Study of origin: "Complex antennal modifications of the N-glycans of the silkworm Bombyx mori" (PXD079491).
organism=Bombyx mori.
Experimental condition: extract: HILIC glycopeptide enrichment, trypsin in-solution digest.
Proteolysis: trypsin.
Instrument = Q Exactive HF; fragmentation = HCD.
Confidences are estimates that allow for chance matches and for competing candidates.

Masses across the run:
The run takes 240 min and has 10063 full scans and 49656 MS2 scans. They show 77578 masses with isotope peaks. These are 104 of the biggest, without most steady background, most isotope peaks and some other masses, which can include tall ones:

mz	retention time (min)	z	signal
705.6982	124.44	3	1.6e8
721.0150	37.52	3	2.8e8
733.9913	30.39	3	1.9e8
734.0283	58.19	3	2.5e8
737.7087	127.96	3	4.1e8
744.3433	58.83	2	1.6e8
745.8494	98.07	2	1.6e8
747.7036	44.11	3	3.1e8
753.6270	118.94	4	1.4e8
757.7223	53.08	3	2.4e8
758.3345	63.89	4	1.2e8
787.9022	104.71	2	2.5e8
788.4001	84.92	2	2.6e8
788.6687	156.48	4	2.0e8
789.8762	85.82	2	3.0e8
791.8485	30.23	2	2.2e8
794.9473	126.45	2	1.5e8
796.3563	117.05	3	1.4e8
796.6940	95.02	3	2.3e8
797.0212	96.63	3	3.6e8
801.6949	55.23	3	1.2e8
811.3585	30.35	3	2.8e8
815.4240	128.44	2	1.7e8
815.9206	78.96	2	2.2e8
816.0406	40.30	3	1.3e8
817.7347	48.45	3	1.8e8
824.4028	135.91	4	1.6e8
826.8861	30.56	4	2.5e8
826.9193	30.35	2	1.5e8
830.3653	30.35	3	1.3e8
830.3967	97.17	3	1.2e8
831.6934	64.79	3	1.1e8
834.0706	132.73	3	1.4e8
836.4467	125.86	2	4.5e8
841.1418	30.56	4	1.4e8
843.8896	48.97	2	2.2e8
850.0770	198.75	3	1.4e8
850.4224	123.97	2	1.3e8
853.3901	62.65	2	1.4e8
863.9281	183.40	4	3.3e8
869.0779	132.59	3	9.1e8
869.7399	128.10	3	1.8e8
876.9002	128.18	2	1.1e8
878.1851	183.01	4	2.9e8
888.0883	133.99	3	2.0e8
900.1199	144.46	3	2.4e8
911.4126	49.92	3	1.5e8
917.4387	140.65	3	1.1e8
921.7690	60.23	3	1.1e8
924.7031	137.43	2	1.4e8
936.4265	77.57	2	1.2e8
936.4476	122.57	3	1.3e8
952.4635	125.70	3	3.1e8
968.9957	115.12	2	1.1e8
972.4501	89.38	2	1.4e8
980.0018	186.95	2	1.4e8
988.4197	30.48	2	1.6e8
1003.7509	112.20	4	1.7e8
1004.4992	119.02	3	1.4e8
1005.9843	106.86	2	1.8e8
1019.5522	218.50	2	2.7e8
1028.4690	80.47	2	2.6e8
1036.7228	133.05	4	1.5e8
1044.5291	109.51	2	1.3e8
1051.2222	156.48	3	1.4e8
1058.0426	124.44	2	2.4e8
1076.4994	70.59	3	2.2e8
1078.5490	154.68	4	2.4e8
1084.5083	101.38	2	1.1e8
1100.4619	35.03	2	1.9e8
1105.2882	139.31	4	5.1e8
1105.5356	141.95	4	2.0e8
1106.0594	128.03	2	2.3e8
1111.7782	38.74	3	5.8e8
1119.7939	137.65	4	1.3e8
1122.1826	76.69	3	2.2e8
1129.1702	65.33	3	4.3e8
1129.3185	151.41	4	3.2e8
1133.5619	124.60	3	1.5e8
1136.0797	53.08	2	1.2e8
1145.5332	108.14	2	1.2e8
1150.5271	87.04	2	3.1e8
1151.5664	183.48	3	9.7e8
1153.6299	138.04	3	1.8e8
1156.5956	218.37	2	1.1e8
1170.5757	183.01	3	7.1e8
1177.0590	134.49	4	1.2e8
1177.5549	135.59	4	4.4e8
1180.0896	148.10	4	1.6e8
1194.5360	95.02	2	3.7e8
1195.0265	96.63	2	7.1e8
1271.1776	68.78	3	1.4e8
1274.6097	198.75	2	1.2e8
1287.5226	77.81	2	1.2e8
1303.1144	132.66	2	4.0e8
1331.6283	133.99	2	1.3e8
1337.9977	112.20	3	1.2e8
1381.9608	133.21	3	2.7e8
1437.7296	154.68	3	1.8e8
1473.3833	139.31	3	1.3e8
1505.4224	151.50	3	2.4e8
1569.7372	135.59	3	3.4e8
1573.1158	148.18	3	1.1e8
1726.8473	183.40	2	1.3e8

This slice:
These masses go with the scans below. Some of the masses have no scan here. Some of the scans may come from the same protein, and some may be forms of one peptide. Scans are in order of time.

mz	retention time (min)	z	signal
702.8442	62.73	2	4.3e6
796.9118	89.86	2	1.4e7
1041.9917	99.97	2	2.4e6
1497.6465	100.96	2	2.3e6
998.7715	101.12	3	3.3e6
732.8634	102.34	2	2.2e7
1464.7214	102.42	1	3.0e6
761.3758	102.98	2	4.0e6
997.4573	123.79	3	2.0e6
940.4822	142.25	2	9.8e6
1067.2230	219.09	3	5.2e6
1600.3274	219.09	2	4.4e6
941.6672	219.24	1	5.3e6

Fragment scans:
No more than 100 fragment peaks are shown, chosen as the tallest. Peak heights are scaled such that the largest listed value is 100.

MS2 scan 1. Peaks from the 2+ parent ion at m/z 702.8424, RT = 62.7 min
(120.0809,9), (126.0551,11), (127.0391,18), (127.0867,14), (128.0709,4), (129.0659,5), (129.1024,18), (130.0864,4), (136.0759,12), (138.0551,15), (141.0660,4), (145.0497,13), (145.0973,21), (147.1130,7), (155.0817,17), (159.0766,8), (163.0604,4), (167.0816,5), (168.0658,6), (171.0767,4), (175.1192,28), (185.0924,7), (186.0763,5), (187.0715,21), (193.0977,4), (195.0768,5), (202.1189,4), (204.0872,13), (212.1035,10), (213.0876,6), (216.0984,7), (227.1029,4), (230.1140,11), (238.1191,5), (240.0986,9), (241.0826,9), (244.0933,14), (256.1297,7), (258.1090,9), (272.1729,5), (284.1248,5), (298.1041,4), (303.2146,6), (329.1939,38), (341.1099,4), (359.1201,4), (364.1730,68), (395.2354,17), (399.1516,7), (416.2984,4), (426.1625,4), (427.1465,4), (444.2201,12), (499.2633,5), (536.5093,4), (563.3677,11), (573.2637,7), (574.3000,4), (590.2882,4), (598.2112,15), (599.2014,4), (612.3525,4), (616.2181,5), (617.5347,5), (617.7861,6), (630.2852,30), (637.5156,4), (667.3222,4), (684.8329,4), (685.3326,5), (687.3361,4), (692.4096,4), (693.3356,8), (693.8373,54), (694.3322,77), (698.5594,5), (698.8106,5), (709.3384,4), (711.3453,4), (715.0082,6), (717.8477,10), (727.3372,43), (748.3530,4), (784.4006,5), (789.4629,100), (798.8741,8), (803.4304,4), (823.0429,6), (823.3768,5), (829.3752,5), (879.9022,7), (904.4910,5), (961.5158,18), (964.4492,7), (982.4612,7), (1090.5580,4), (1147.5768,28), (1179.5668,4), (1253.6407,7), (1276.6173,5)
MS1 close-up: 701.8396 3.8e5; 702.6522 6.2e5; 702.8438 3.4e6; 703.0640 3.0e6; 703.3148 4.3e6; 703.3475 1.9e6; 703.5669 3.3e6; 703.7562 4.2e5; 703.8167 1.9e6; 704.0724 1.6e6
Annotation:
120.0809: imm F
175.1192: y1
230.1140: a2
240.0986: b2-H2O
241.0826: b2-NH3
244.0933: GEG internal
258.1090: b2
298.1041: b3-NH3
303.2146: y2
359.1201: GEGD internal
395.2354: y6^2+
399.1516: EGDP internal
416.2984: y3
426.1625: b4-H2O
427.1465: b4-NH3
563.3677: y4
598.2112: b6-H2O
599.2014: b6-NH3
616.2181: b6
692.4096: y5
693.8373: p-H2O^2+
694.3322: p-NH3^2+
789.4629: y6
904.4910: y7
961.5158: y8
1090.5580: y9
1147.5768: y10
1276.6173: y11
Possible peptides:
1. QEGEGDPEFIKR (confidence 99%)

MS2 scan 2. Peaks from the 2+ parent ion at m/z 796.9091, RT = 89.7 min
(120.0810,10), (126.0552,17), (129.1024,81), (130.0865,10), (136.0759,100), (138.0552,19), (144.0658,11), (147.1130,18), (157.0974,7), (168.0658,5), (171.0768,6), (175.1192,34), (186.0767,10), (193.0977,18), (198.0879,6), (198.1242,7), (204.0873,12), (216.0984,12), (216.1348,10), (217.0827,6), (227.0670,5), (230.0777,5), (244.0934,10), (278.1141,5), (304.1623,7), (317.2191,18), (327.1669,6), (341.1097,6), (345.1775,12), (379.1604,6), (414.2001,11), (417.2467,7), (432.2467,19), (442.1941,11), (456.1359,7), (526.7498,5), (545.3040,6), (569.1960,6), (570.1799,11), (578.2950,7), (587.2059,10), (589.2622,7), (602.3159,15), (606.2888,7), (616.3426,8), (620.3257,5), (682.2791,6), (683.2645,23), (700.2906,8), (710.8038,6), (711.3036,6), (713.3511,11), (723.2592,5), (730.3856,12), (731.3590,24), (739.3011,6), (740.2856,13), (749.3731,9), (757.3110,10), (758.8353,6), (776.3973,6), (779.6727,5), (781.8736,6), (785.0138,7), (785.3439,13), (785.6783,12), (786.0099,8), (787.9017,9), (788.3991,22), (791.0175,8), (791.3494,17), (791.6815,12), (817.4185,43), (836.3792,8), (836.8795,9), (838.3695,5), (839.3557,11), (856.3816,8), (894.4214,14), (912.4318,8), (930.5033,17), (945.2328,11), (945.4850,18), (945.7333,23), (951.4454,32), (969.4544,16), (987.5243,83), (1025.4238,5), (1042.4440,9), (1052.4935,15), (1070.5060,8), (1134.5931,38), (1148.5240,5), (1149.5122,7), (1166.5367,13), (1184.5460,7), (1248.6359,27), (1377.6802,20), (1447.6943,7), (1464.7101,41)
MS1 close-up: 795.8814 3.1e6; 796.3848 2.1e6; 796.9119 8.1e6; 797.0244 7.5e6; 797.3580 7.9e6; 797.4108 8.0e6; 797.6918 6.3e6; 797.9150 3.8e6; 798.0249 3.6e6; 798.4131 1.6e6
Annotation:
120.0810: imm F
175.1192: y1
198.1242: b2-H2O
216.1348: b2
304.1623: y2
327.1669: b3-H2O
345.1775: b3
417.2467: y3
442.1941: b4-NH3
545.3040: y4
578.2950: a5
589.2622: b5-NH3
606.2888: b5
616.3426: y5
730.3856: y6
776.3973: b7
787.9017: p-H2O^2+
788.3991: p-NH3^2+
817.4185: y7
930.5033: y8
987.5243: y9
1134.5931: y10
1248.6359: y11
1377.6802: y12
1447.6943: y13-NH3
1464.7101: y13
Possible peptides:
1. KSENFGLSNAQLER (confidence 99%)

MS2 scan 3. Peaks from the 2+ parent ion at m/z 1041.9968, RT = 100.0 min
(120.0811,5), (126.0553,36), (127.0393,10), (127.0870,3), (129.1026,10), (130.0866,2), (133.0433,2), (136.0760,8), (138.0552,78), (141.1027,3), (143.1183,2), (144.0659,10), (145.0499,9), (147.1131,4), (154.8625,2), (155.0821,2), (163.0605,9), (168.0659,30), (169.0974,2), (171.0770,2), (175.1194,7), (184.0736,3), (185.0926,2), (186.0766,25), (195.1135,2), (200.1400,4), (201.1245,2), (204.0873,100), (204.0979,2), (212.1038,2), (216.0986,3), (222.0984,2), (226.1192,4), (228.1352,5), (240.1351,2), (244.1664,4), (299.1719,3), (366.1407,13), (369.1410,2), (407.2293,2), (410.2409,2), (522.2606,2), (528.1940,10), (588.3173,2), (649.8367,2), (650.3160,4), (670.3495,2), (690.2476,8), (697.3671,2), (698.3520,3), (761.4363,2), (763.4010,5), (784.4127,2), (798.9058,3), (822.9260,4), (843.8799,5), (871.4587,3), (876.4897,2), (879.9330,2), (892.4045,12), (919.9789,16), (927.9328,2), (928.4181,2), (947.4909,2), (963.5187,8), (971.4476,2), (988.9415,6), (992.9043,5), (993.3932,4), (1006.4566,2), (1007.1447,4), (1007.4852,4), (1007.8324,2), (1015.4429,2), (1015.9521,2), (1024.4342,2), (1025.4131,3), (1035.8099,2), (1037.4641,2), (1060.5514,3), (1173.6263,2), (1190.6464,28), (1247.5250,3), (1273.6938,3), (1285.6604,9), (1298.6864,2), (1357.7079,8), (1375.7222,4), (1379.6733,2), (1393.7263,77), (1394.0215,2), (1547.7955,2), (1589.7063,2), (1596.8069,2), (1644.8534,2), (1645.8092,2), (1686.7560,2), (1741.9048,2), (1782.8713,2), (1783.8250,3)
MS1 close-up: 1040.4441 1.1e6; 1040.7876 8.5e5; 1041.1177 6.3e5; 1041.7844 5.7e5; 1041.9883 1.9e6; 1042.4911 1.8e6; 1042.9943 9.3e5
Annotation:
129.1026: y1-H2O
130.0866: y1-NH3
136.0760: imm Y
138.0552: HexNAc fragment
144.0659: HexNAc fragment
147.1131: y1
168.0659: HexNAc-2H2O
186.0766: HexNAc-H2O
200.1400: a2
201.1245: IS internal
204.0873: HexNAc
228.1352: b2
244.1664: y2
366.1407: HexHexNAc
407.2293: y3
410.2409: b4-H2O
522.2606: y4
528.1940: Hex2HexNAc
650.3160: y5
697.3671: Y1^2+
763.4010: y6
798.9058: Y2^2+
876.4897: y7
879.9330: Y3^2+
947.4909: b8
963.5187: y8
1190.6464: Y0
1393.7263: Y1
1596.8069: Y2
Possible peptides:
1. NISIIQDYPK with an N-glycan of about 892 Da, composition not settled (confidence 90%)

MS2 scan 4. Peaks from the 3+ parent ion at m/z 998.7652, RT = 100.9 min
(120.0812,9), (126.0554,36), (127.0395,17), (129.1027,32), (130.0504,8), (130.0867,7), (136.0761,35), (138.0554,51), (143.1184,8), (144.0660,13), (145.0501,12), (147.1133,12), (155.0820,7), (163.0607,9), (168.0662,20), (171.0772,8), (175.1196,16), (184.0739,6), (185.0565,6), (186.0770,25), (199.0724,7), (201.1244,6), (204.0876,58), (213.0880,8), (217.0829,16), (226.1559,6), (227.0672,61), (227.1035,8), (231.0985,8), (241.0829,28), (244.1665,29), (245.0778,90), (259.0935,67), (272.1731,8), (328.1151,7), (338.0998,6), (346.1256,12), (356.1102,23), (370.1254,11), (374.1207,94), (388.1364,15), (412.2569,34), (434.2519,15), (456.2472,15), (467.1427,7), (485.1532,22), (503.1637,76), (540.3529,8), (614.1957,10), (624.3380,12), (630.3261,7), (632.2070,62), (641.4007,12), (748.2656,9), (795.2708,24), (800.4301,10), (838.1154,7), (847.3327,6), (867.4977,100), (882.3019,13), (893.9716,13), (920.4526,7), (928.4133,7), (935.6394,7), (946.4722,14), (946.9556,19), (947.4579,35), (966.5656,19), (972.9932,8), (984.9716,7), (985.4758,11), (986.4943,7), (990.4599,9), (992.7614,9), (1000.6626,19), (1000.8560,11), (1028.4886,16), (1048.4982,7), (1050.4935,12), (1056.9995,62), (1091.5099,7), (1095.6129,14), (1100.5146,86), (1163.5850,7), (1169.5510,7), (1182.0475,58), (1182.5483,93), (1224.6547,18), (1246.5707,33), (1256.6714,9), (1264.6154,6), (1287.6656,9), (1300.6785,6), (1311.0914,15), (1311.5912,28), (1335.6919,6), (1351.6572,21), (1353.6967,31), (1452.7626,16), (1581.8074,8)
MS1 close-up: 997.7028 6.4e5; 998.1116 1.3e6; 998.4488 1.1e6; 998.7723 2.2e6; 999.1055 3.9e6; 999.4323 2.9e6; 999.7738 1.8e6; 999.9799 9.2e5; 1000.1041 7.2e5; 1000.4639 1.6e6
Annotation:
129.1027: y1-H2O
130.0504: b1
130.0867: y1-NH3
136.0761: imm Y
147.1133: y1
213.0880: ET-H2O internal
217.0829: a2
226.1559: y2-H2O
227.0672: b2-H2O
227.1035: PE internal
231.0985: ET internal
241.0829: EE-H2O internal
244.1665: y2
245.0778: b2
259.0935: EE internal
346.1256: a3
356.1102: b3-H2O
370.1254: EEE-H2O internal
374.1207: b3
388.1364: EEE internal
412.2569: y4
434.2519: y8^2+
456.2472: PETK internal
485.1532: b4-H2O
503.1637: b4
540.3529: y5
614.1957: b5-H2O
624.3380: PETKPA internal
632.2070: b5
641.4007: y6
795.2708: b6
867.4977: y8
882.3019: b7
920.4526: y16^2+
966.5656: y9
984.9716: y17^2+
985.4758: y17^2+ isotope
992.7614: p-H2O^3+
1028.4886: y18^2+
1056.9995: y19^2+
1091.5099: y20-H2O^2+
1095.6129: y10
1100.5146: y20^2+
1182.0475: y21^2+
1182.5483: y21^2+ isotope
1224.6547: y11
1246.5707: y22^2+
1311.0914: y23^2+
1311.5912: y23^2+ isotope
1335.6919: y12-H2O
1353.6967: y12
1452.7626: y13
1581.8074: y14
Possible peptides:
1. [Acetyl]-SDEEEYSGSEEEEVEEEVPETKPAPK (confidence 99%)

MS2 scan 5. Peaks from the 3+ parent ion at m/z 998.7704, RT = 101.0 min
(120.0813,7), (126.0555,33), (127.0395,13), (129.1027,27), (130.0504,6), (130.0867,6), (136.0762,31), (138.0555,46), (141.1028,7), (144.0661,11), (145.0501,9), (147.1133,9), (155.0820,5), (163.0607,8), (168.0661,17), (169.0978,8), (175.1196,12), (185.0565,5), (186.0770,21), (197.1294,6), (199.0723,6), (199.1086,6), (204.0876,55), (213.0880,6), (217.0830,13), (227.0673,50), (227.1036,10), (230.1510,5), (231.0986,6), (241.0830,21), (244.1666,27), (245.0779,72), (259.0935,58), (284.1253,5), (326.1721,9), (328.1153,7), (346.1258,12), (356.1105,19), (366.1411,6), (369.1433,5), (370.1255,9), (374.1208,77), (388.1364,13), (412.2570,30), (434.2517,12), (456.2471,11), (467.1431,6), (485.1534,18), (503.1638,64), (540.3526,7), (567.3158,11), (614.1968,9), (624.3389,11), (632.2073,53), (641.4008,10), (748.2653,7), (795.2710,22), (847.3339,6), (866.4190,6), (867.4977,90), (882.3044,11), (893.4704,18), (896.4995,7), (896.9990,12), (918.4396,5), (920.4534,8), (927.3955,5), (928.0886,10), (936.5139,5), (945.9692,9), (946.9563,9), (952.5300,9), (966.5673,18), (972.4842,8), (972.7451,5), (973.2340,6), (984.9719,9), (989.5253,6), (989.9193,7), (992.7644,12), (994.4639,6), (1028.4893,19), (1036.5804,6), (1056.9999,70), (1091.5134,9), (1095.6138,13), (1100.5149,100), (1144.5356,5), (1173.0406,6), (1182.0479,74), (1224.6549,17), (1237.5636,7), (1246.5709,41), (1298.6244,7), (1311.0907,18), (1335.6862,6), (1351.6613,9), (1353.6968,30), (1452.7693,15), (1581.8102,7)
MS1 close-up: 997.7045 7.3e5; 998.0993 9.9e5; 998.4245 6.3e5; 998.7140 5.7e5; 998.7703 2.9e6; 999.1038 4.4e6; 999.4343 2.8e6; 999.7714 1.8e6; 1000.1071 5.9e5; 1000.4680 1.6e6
Same precursor as scan 4 and at about the same time. Shared peaks include that scan's y16^2+, y17^2+, y18^2+, y19^2+, y20^2+, y21^2+, y22^2+ and y23^2+.
Annotation:
129.1027: y1-H2O
130.0504: b1
130.0867: y1-NH3
136.0762: imm Y
141.1028: PA-CO internal
147.1133: y1
169.0978: PA internal
197.1294: VP internal
199.1086: PE-CO internal
213.0880: ET-H2O internal
217.0830: a2
227.0673: b2-H2O
227.1036: PE internal
230.1510: TK internal
231.0986: ET internal
241.0830: EE-H2O internal
244.1666: y2
245.0779: b2
259.0935: EE internal
326.1721: EVP internal
346.1258: a3
356.1105: b3-H2O
370.1255: EEE-H2O internal
374.1208: b3
388.1364: EEE internal
412.2570: y4
434.2517: y8^2+
456.2471: PETK internal
485.1534: b4-H2O
503.1638: b4
540.3526: y5
614.1968: b5-H2O
624.3389: PETKPA internal
632.2073: b5
641.4008: y6
795.2710: b6
867.4977: y8
882.3044: b7
920.4534: y16^2+
966.5673: y9
984.9719: y17^2+
992.7644: p-H2O^3+
1028.4893: y18^2+
1056.9999: y19^2+
1091.5134: y20-H2O^2+
1095.6138: y10
1100.5149: y20^2+
1173.0406: y21-H2O^2+
1182.0479: y21^2+
1224.6549: y11
1237.5636: y22-H2O^2+
1246.5709: y22^2+
1311.0907: y23^2+
1335.6862: y12-H2O
1353.6968: y12
1452.7693: y13
1581.8102: y14
Possible peptides:
1. [Acetyl]-SDEEEYSGSEEEEVEEEVPETKPAPK (confidence 99%)

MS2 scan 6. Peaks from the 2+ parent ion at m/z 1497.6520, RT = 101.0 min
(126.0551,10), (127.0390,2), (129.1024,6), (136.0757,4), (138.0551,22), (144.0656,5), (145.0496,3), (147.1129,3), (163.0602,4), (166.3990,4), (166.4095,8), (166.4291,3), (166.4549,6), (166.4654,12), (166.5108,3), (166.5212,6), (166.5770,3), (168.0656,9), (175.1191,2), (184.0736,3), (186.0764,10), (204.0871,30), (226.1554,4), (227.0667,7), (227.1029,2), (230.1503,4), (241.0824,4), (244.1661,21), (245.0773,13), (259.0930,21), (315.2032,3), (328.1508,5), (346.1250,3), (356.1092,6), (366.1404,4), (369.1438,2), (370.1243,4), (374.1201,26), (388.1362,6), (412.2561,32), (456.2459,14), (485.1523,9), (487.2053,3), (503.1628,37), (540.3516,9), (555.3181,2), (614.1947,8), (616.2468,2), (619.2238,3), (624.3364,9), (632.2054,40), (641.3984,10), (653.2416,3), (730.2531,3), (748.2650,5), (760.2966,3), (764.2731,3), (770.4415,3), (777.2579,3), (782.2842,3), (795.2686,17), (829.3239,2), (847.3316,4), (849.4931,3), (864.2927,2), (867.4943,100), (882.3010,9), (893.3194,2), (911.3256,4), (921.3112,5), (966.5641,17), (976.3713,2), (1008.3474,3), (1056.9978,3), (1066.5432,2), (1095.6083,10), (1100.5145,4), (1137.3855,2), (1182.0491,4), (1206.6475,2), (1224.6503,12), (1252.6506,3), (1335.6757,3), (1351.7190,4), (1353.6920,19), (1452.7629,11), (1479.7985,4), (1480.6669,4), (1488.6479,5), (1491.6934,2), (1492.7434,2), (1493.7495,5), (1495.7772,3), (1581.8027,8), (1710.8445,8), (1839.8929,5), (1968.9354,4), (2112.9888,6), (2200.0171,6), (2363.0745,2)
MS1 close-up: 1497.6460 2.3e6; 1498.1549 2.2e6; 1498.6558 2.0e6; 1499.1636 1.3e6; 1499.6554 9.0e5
The same neutral mass as scan 5, in a different charge state and at about the same time. Shared peaks include scan 5's y10, y11, y12, y13, y14, y19^2+, y20^2+ and y21^2+.
Annotation:
129.1024: y1-H2O
136.0757: imm Y
147.1129: y1
226.1554: y2-H2O
227.0667: b2-H2O
227.1029: PE internal
230.1503: TK internal
241.0824: EE-H2O internal
244.1661: y2
245.0773: b2
259.0930: EE internal
315.2032: y3
328.1508: PET internal
346.1250: a3
356.1092: b3-H2O
370.1243: EEE-H2O internal
374.1201: b3
388.1362: EEE internal
412.2561: y4
456.2459: PETK internal
485.1523: b4-H2O
487.2053: EEEV internal
503.1628: b4
540.3516: y5
614.1947: b5-H2O
624.3364: PETKPA internal
632.2054: b5
641.3984: y6
770.4415: y7
777.2579: b6-H2O
795.2686: b6
864.2927: b7-H2O
867.4943: y8
882.3010: b7
921.3112: b8-H2O
966.5641: y9
1008.3474: b9-H2O
1056.9978: y19^2+
1095.6083: y10
1100.5145: y20^2+
1137.3855: b10-H2O
1182.0491: y21^2+
1206.6475: y11-H2O
1224.6503: y11
1335.6757: y12-H2O
1353.6920: y12
1452.7629: y13
1488.6479: p-H2O^2+
1581.8027: y14
1710.8445: y15
1839.8929: y16
1968.9354: y17
2112.9888: y19
2200.0171: y20
2363.0745: y21
Possible peptides:
1. [Acetyl]-SDEEEYSGSEEEEVEEEVPETKPAPK (confidence 99%)

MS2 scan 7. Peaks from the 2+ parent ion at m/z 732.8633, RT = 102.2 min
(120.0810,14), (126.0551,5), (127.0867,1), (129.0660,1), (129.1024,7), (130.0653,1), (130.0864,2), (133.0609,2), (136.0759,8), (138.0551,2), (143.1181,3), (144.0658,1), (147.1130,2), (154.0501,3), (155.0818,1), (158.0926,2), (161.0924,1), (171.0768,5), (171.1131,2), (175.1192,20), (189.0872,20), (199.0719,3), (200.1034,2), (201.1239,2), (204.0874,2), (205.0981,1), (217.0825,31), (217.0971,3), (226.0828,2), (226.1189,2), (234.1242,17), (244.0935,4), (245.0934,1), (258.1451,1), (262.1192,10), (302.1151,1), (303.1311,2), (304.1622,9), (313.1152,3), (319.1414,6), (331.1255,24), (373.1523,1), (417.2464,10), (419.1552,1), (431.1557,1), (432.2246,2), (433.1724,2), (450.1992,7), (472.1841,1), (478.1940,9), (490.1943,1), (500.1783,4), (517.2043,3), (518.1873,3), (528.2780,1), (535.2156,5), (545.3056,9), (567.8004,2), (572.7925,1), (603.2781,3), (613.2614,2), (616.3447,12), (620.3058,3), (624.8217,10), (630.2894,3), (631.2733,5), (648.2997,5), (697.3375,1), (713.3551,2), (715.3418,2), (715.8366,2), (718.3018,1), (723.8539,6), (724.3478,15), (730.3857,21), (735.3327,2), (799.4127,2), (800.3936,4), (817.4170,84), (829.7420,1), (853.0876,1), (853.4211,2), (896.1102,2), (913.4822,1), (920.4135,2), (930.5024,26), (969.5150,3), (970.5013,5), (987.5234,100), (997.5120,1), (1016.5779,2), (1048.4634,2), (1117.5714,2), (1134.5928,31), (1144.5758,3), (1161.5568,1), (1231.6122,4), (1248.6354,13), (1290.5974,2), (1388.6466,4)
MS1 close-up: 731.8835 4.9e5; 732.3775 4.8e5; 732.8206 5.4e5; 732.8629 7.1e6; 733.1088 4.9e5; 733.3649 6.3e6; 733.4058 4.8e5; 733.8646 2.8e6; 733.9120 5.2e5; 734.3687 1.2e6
Against scan 2, this peptide measures about 128.09 Da lighter. Recurring here: that scan's y4, y5, y6, y7, y8, y9, y10 and y11. Moved by the same mass: scan 2's b3 to 217.0825 (b2 here), b5 to 478.1940 (b4 here), b7 to 648.2997 (b6 here).
Annotation:
120.0810: imm F
143.1181: GL-CO internal
158.0926: y1-NH3
171.1131: GL internal
175.1192: y1
189.0872: a2
199.0719: b2-H2O
200.1034: AQ internal
201.1239: LS internal
205.0981: FG internal
217.0825: b2
226.0828: EN-H2O internal
234.1242: NF-CO internal
244.0935: EN internal
258.1451: GLS internal
262.1192: NF internal
303.1311: a3
304.1622: y2
313.1152: b3-H2O
319.1414: NFG internal
331.1255: b3
417.2464: y3
432.2246: NFGL internal
450.1992: a4
478.1940: b4
517.2043: b5-H2O
518.1873: b5-NH3
528.2780: y4-NH3
535.2156: b5
545.3056: y4
567.8004: y10^2+
616.3447: y5
620.3058: a6
624.8217: y11^2+
630.2894: b6-H2O
631.2733: b6-NH3
648.2997: b6
713.3551: y6-NH3
718.3018: b7-NH3
723.8539: p-H2O^2+
724.3478: p-NH3^2+
730.3857: y6
735.3327: b7
799.4127: y7-H2O
800.3936: y7-NH3
817.4170: y7
913.4822: y8-NH3
920.4135: b9
930.5024: y8
969.5150: y9-H2O
970.5013: y9-NH3
987.5234: y9
1048.4634: b10
1117.5714: y10-NH3
1134.5928: y10
1161.5568: b11
1231.6122: y11-NH3
1248.6354: y11
1290.5974: b12
Possible peptides:
1. SENFGLSNAQLER (confidence 99%)

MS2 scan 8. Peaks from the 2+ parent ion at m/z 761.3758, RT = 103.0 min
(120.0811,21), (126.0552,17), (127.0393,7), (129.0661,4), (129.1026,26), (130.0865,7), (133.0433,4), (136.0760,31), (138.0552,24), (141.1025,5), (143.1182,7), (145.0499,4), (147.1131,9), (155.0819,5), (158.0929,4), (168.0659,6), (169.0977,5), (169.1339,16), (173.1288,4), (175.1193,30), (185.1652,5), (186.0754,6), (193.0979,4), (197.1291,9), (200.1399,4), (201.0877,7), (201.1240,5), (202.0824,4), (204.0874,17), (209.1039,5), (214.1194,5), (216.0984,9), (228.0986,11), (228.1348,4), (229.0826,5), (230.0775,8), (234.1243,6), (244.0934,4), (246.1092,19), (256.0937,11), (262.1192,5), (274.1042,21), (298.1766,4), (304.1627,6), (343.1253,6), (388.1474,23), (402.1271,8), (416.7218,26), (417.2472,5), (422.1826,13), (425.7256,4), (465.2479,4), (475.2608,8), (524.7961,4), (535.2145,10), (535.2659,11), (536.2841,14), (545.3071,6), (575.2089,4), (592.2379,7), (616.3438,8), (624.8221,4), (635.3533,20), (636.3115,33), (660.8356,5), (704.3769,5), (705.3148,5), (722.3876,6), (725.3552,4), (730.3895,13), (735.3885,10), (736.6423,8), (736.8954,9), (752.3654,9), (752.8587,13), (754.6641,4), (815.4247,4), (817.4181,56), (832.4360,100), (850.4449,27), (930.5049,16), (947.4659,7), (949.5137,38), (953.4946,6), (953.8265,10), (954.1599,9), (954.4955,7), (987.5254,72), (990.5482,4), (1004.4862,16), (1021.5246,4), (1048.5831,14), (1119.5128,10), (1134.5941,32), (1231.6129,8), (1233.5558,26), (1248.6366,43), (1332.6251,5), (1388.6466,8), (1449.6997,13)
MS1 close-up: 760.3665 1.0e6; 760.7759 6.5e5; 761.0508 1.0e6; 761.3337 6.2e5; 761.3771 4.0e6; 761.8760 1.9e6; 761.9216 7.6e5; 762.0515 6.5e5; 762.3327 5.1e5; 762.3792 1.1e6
Relative to scan 7, this peptide measures about 57.03 Da heavier. Recurring here: that scan's y5, y6, y7, y8, y9, y10, y11 and y11^2+. Moved by the same mass: scan 7's b2 to 274.1042, b3 to 388.1474, b4 to 535.2145, b5 to 592.2379.
Annotation:
120.0811: imm F
158.0929: y1-NH3
175.1193: y1
246.1092: a2
256.0937: b2-H2O
274.1042: b2
304.1627: y2
388.1474: b3
417.2472: y3
535.2145: b4
545.3071: y4
575.2089: b5-NH3
592.2379: b5
616.3438: y5
624.8221: y11^2+
730.3895: y6
752.3654: p-H2O^2+
752.8587: p-NH3^2+
817.4181: y7
930.5049: y8
987.5254: y9
1134.5941: y10
1231.6129: y11-NH3
1248.6366: y11
Possible peptides:
1. [Carbamidomethyl]-SENFGLSNAQLER (confidence 55%)
2. SE[Carbamidomethyl]NFGLSNAQLER (confidence 10%)

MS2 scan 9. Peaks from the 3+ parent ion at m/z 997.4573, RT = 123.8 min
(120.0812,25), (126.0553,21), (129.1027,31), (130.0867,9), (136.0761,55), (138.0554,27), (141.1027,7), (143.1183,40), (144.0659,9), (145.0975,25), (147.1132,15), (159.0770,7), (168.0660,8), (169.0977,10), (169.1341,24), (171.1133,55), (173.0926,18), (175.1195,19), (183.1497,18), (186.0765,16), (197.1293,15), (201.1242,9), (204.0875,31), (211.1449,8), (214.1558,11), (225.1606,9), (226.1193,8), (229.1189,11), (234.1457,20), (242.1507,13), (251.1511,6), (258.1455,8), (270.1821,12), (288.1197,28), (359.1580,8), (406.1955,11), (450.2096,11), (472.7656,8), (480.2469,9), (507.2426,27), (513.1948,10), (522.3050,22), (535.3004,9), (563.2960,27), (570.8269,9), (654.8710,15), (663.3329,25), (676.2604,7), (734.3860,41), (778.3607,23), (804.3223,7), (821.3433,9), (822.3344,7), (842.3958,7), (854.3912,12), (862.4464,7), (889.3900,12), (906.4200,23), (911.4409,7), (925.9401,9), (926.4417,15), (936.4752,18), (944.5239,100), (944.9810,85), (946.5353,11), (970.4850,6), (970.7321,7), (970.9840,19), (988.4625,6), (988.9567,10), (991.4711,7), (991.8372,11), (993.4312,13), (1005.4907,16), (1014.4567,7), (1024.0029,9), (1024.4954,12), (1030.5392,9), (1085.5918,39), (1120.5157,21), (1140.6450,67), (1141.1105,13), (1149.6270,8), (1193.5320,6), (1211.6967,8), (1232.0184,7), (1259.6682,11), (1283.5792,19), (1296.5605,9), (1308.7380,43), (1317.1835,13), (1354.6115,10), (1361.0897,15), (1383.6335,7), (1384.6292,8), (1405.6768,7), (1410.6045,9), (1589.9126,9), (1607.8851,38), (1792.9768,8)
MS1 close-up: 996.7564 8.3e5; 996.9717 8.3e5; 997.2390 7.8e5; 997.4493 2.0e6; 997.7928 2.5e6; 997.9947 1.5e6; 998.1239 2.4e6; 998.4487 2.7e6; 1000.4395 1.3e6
Annotation:
120.0812: imm F
129.1027: y1-H2O
130.0867: y1-NH3
136.0761: imm Y
143.1183: a2
147.1132: y1
171.1133: b2
234.1457: y2
258.1455: GVT internal
270.1821: b3
406.1955: y4
507.2426: y5
663.3329: y7
778.3607: y8
854.3912: b15^2+
889.3900: y9-NH3
906.4200: y9
988.4625: y10-NH3
988.9567: y18^2+
993.4312: b17^2+
1005.4907: y10
1014.4567: b9
1120.5157: y11
1283.5792: y12
1296.5605: y23^2+
1354.6115: y13
1361.0897: y24^2+
1384.6292: b12-H2O
Possible peptides:
1. VAVEEYDAHPQYSFAYDVQDGVTGDSK (confidence 99%)

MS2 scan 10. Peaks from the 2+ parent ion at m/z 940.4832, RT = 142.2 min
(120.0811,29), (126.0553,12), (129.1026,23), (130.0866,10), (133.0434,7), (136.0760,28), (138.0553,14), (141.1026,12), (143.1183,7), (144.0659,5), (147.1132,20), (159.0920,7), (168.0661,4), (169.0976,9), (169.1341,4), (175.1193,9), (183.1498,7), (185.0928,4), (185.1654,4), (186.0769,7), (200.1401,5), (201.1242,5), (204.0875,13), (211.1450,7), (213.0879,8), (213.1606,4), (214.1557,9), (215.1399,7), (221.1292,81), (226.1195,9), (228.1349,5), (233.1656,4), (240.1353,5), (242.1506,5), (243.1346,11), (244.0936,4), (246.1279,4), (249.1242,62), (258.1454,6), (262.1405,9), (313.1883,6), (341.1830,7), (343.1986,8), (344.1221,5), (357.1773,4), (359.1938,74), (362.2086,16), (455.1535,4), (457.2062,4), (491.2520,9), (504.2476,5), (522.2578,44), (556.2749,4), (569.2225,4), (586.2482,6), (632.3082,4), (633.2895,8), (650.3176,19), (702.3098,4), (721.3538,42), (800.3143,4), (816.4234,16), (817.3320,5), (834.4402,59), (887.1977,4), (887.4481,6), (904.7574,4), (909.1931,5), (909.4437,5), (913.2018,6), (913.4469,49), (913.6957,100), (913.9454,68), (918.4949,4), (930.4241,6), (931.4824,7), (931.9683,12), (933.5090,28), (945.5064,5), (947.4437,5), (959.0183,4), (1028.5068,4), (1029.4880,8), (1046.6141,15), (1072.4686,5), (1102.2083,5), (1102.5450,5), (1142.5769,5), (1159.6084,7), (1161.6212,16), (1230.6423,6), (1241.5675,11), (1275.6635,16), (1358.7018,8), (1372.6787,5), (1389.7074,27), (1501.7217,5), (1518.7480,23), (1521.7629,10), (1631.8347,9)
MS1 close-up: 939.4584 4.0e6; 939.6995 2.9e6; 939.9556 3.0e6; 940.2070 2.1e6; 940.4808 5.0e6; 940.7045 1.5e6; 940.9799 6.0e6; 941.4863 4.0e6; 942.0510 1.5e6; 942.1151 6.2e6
Annotation: -
Possible peptides: unknown

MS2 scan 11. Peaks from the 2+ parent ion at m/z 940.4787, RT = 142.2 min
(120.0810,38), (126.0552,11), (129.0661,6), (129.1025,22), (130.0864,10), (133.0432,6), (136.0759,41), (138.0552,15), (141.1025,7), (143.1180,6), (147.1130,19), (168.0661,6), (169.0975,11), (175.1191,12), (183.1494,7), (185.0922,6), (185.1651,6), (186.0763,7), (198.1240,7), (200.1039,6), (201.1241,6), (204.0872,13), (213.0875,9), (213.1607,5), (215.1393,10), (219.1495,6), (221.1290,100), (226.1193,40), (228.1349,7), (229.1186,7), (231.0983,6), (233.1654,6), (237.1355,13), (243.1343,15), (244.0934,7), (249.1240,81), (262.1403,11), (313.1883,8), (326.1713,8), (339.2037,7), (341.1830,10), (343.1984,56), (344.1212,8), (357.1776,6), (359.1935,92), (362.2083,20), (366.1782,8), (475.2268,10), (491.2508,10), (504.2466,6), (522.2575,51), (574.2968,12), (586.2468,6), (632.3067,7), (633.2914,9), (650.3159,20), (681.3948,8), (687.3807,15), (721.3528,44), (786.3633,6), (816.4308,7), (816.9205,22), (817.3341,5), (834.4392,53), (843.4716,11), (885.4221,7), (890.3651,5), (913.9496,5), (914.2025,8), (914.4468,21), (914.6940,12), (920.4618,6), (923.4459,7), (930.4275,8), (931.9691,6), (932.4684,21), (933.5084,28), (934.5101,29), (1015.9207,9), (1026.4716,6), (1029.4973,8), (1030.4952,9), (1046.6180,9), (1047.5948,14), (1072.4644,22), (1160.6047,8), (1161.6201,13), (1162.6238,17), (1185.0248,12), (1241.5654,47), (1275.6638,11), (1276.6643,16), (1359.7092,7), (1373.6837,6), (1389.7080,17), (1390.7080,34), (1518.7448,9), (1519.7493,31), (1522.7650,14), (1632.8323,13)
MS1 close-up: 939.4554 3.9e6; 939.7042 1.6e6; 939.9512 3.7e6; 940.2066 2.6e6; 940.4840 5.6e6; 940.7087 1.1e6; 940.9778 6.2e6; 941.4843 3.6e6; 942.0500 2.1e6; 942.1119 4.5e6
Annotation: -
Possible peptides: no confident match

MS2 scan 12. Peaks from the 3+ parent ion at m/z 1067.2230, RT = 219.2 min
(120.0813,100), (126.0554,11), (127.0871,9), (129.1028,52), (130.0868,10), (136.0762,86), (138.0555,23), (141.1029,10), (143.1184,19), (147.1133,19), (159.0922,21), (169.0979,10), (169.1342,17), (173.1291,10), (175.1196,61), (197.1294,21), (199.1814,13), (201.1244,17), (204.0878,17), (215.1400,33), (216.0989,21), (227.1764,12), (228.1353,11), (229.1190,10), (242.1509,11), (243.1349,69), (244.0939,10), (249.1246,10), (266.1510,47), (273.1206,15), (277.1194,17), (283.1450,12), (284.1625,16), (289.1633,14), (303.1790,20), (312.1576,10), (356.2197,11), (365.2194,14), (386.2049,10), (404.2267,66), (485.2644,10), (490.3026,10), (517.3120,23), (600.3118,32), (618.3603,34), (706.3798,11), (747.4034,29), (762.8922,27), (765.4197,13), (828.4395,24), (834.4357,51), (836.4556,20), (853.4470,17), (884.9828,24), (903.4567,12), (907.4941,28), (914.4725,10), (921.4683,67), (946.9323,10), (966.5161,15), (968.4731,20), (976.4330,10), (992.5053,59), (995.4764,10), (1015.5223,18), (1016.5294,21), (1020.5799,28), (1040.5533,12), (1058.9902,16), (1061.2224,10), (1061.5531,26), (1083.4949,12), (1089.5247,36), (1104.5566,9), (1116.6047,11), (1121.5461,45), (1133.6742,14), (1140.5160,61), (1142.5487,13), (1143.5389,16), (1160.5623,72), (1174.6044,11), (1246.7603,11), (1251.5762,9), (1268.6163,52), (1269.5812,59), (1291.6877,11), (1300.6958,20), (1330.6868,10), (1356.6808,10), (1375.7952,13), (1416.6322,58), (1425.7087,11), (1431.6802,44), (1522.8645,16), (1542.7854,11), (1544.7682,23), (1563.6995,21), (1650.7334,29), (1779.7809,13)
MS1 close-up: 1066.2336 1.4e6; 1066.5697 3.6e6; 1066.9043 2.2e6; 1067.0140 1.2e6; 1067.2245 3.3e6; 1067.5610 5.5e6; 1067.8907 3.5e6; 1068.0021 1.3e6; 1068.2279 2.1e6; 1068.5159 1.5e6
Annotation:
120.0813: imm F
136.0762: imm Y
141.1029: AP-CO internal
169.0979: AP internal
169.1342: PV-CO internal
175.1196: y1
197.1294: PV internal
199.1814: II-CO internal
215.1400: TL internal
216.0989: b2
227.1764: II internal
228.1353: NI internal
242.1509: GIA internal
244.0939: EN internal
249.1246: FE-CO internal
266.1510: PVS-H2O internal
273.1206: b3
277.1194: FE internal
284.1625: PVS internal
303.1790: y2
386.2049: b4
404.2267: y3
517.3120: y4
618.3603: y5
747.4034: y6
834.4357: y7
903.4567: y8-H2O
921.4683: y8
976.4330: b9
992.5053: y9
1089.5247: b10
1121.5461: y10
1142.5487: b11-H2O
1143.5389: b11-NH3
1160.5623: b11
1268.6163: y11
1356.6808: b13
1425.7087: b14-H2O
1431.6802: y12
1542.7854: b15
1544.7682: y13
Possible peptides:
1. SQGIAFEENIAPVSVIIYFEASSETLTQR (confidence 99%)

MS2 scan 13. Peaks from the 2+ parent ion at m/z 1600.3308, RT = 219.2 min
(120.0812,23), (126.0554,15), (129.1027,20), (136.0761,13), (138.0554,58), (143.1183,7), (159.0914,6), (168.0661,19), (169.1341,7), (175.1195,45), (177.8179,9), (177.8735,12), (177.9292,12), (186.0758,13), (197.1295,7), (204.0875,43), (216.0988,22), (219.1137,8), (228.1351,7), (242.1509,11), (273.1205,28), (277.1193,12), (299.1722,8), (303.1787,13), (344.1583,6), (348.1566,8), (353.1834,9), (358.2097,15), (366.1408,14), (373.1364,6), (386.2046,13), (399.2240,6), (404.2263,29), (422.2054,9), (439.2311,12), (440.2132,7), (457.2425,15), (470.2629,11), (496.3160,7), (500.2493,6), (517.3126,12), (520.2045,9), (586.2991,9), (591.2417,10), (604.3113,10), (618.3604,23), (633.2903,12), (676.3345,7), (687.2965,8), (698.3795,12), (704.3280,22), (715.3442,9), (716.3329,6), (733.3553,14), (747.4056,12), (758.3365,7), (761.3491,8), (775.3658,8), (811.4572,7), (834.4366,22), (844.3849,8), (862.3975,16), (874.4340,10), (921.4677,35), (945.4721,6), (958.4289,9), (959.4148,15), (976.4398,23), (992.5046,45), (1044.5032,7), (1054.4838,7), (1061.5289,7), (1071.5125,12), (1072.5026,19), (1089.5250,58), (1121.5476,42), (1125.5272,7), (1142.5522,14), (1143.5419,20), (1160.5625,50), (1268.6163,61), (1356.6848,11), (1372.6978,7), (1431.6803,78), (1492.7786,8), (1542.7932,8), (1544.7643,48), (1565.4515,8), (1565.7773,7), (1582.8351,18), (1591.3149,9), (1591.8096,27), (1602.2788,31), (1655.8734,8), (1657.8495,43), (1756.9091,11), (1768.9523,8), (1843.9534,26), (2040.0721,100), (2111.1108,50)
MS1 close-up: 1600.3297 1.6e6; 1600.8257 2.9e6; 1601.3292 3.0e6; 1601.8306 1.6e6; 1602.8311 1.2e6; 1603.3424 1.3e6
Same neutral mass as scan 12, in a different charge state and at about the same time. Recurring here: that scan's y6, y7, y8, y9, y10, y11, y12 and y13.
Annotation:
120.0812: imm F
136.0761: imm Y
169.1341: PV-CO internal
175.1195: y1
197.1295: PV internal
216.0988: b2
219.1137: AF internal
228.1351: NI internal
242.1509: GIA internal
273.1205: b3
277.1193: FE internal
299.1722: QGI internal
303.1787: y2
348.1566: AFE internal
358.2097: a4
373.1364: EEN internal
386.2046: b4
404.2263: y3
439.2311: b5-H2O
440.2132: b5-NH3
457.2425: b5
496.3160: PVSVI internal
517.3126: y4
520.2045: FEEN internal
586.2991: b6-H2O
604.3113: b6
618.3604: y5
715.3442: b7-H2O
716.3329: b7-NH3
733.3553: b7
747.4056: y6
834.4366: y7
844.3849: b8-H2O
862.3975: b8
921.4677: y8
958.4289: b9-H2O
959.4148: b9-NH3
976.4398: b9
992.5046: y9
1061.5289: a10
1071.5125: b10-H2O
1072.5026: b10-NH3
1089.5250: b10
1121.5476: y10
1142.5522: b11-H2O
1143.5419: b11-NH3
1160.5625: b11
1268.6163: y11
1356.6848: b13
1431.6803: y12
1492.7786: y27^2+
1542.7932: b15
1544.7643: y13
1591.3149: p-H2O^2+
1591.8096: p-NH3^2+
1655.8734: b16
1657.8495: y14
1756.9091: y15
1768.9523: b17
1843.9534: y16
2040.0721: y18
2111.1108: y19
Possible peptides:
1. SQGIAFEENIAPVSVIIYFEASSETLTQR (confidence 99%)

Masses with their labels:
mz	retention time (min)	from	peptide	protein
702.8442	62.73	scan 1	QEGEGDPEFIKR	Troponin T (Q2F5V0)
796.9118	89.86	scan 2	KSENFGLSNAQLER	Troponin T (Q2F5V0)
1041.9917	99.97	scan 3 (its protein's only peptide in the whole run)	NISIIQDYPK, glycosylated (about 892 Da of glycan, composition uncertain)	ATP-dependent (S)-NAD(P)H-hydrate dehydratase (A0A8R1WHT8) (rests on one peptide)
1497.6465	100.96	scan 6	[Acetyl]-SDEEEYSGSEEEEVEEEVPETKPAPK	Troponin T (Q2F5V0)
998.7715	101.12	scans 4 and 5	[Acetyl]-SDEEEYSGSEEEEVEEEVPETKPAPK	Troponin T (Q2F5V0)
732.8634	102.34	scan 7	SENFGLSNAQLER	Troponin T (Q2F5V0)
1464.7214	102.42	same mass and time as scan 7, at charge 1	SENFGLSNAQLER	Troponin T (Q2F5V0)
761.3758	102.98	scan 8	[Carbamidomethyl]-SENFGLSNAQLER (uncertain)	Troponin T (Q2F5V0), if the peptide is right
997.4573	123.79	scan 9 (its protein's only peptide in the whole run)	VAVEEYDAHPQYSFAYDVQDGVTGDSK	BmorCPR67 (rests on one peptide)
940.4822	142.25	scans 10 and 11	unknown	-
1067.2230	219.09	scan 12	SQGIAFEENIAPVSVIIYFEASSETLTQR	adenylate kinase (A0A8R2C7G5)
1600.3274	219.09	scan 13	SQGIAFEENIAPVSVIIYFEASSETLTQR	adenylate kinase (A0A8R2C7G5)
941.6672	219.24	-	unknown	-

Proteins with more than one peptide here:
- Scans 1, 2, 4, 5, 6 and 7: 4 peptides of Troponin T (692913, Q2F5V0). These scans cover residues 2-39 and 149-162 of its 384 residues. Scan 8 may belong here too.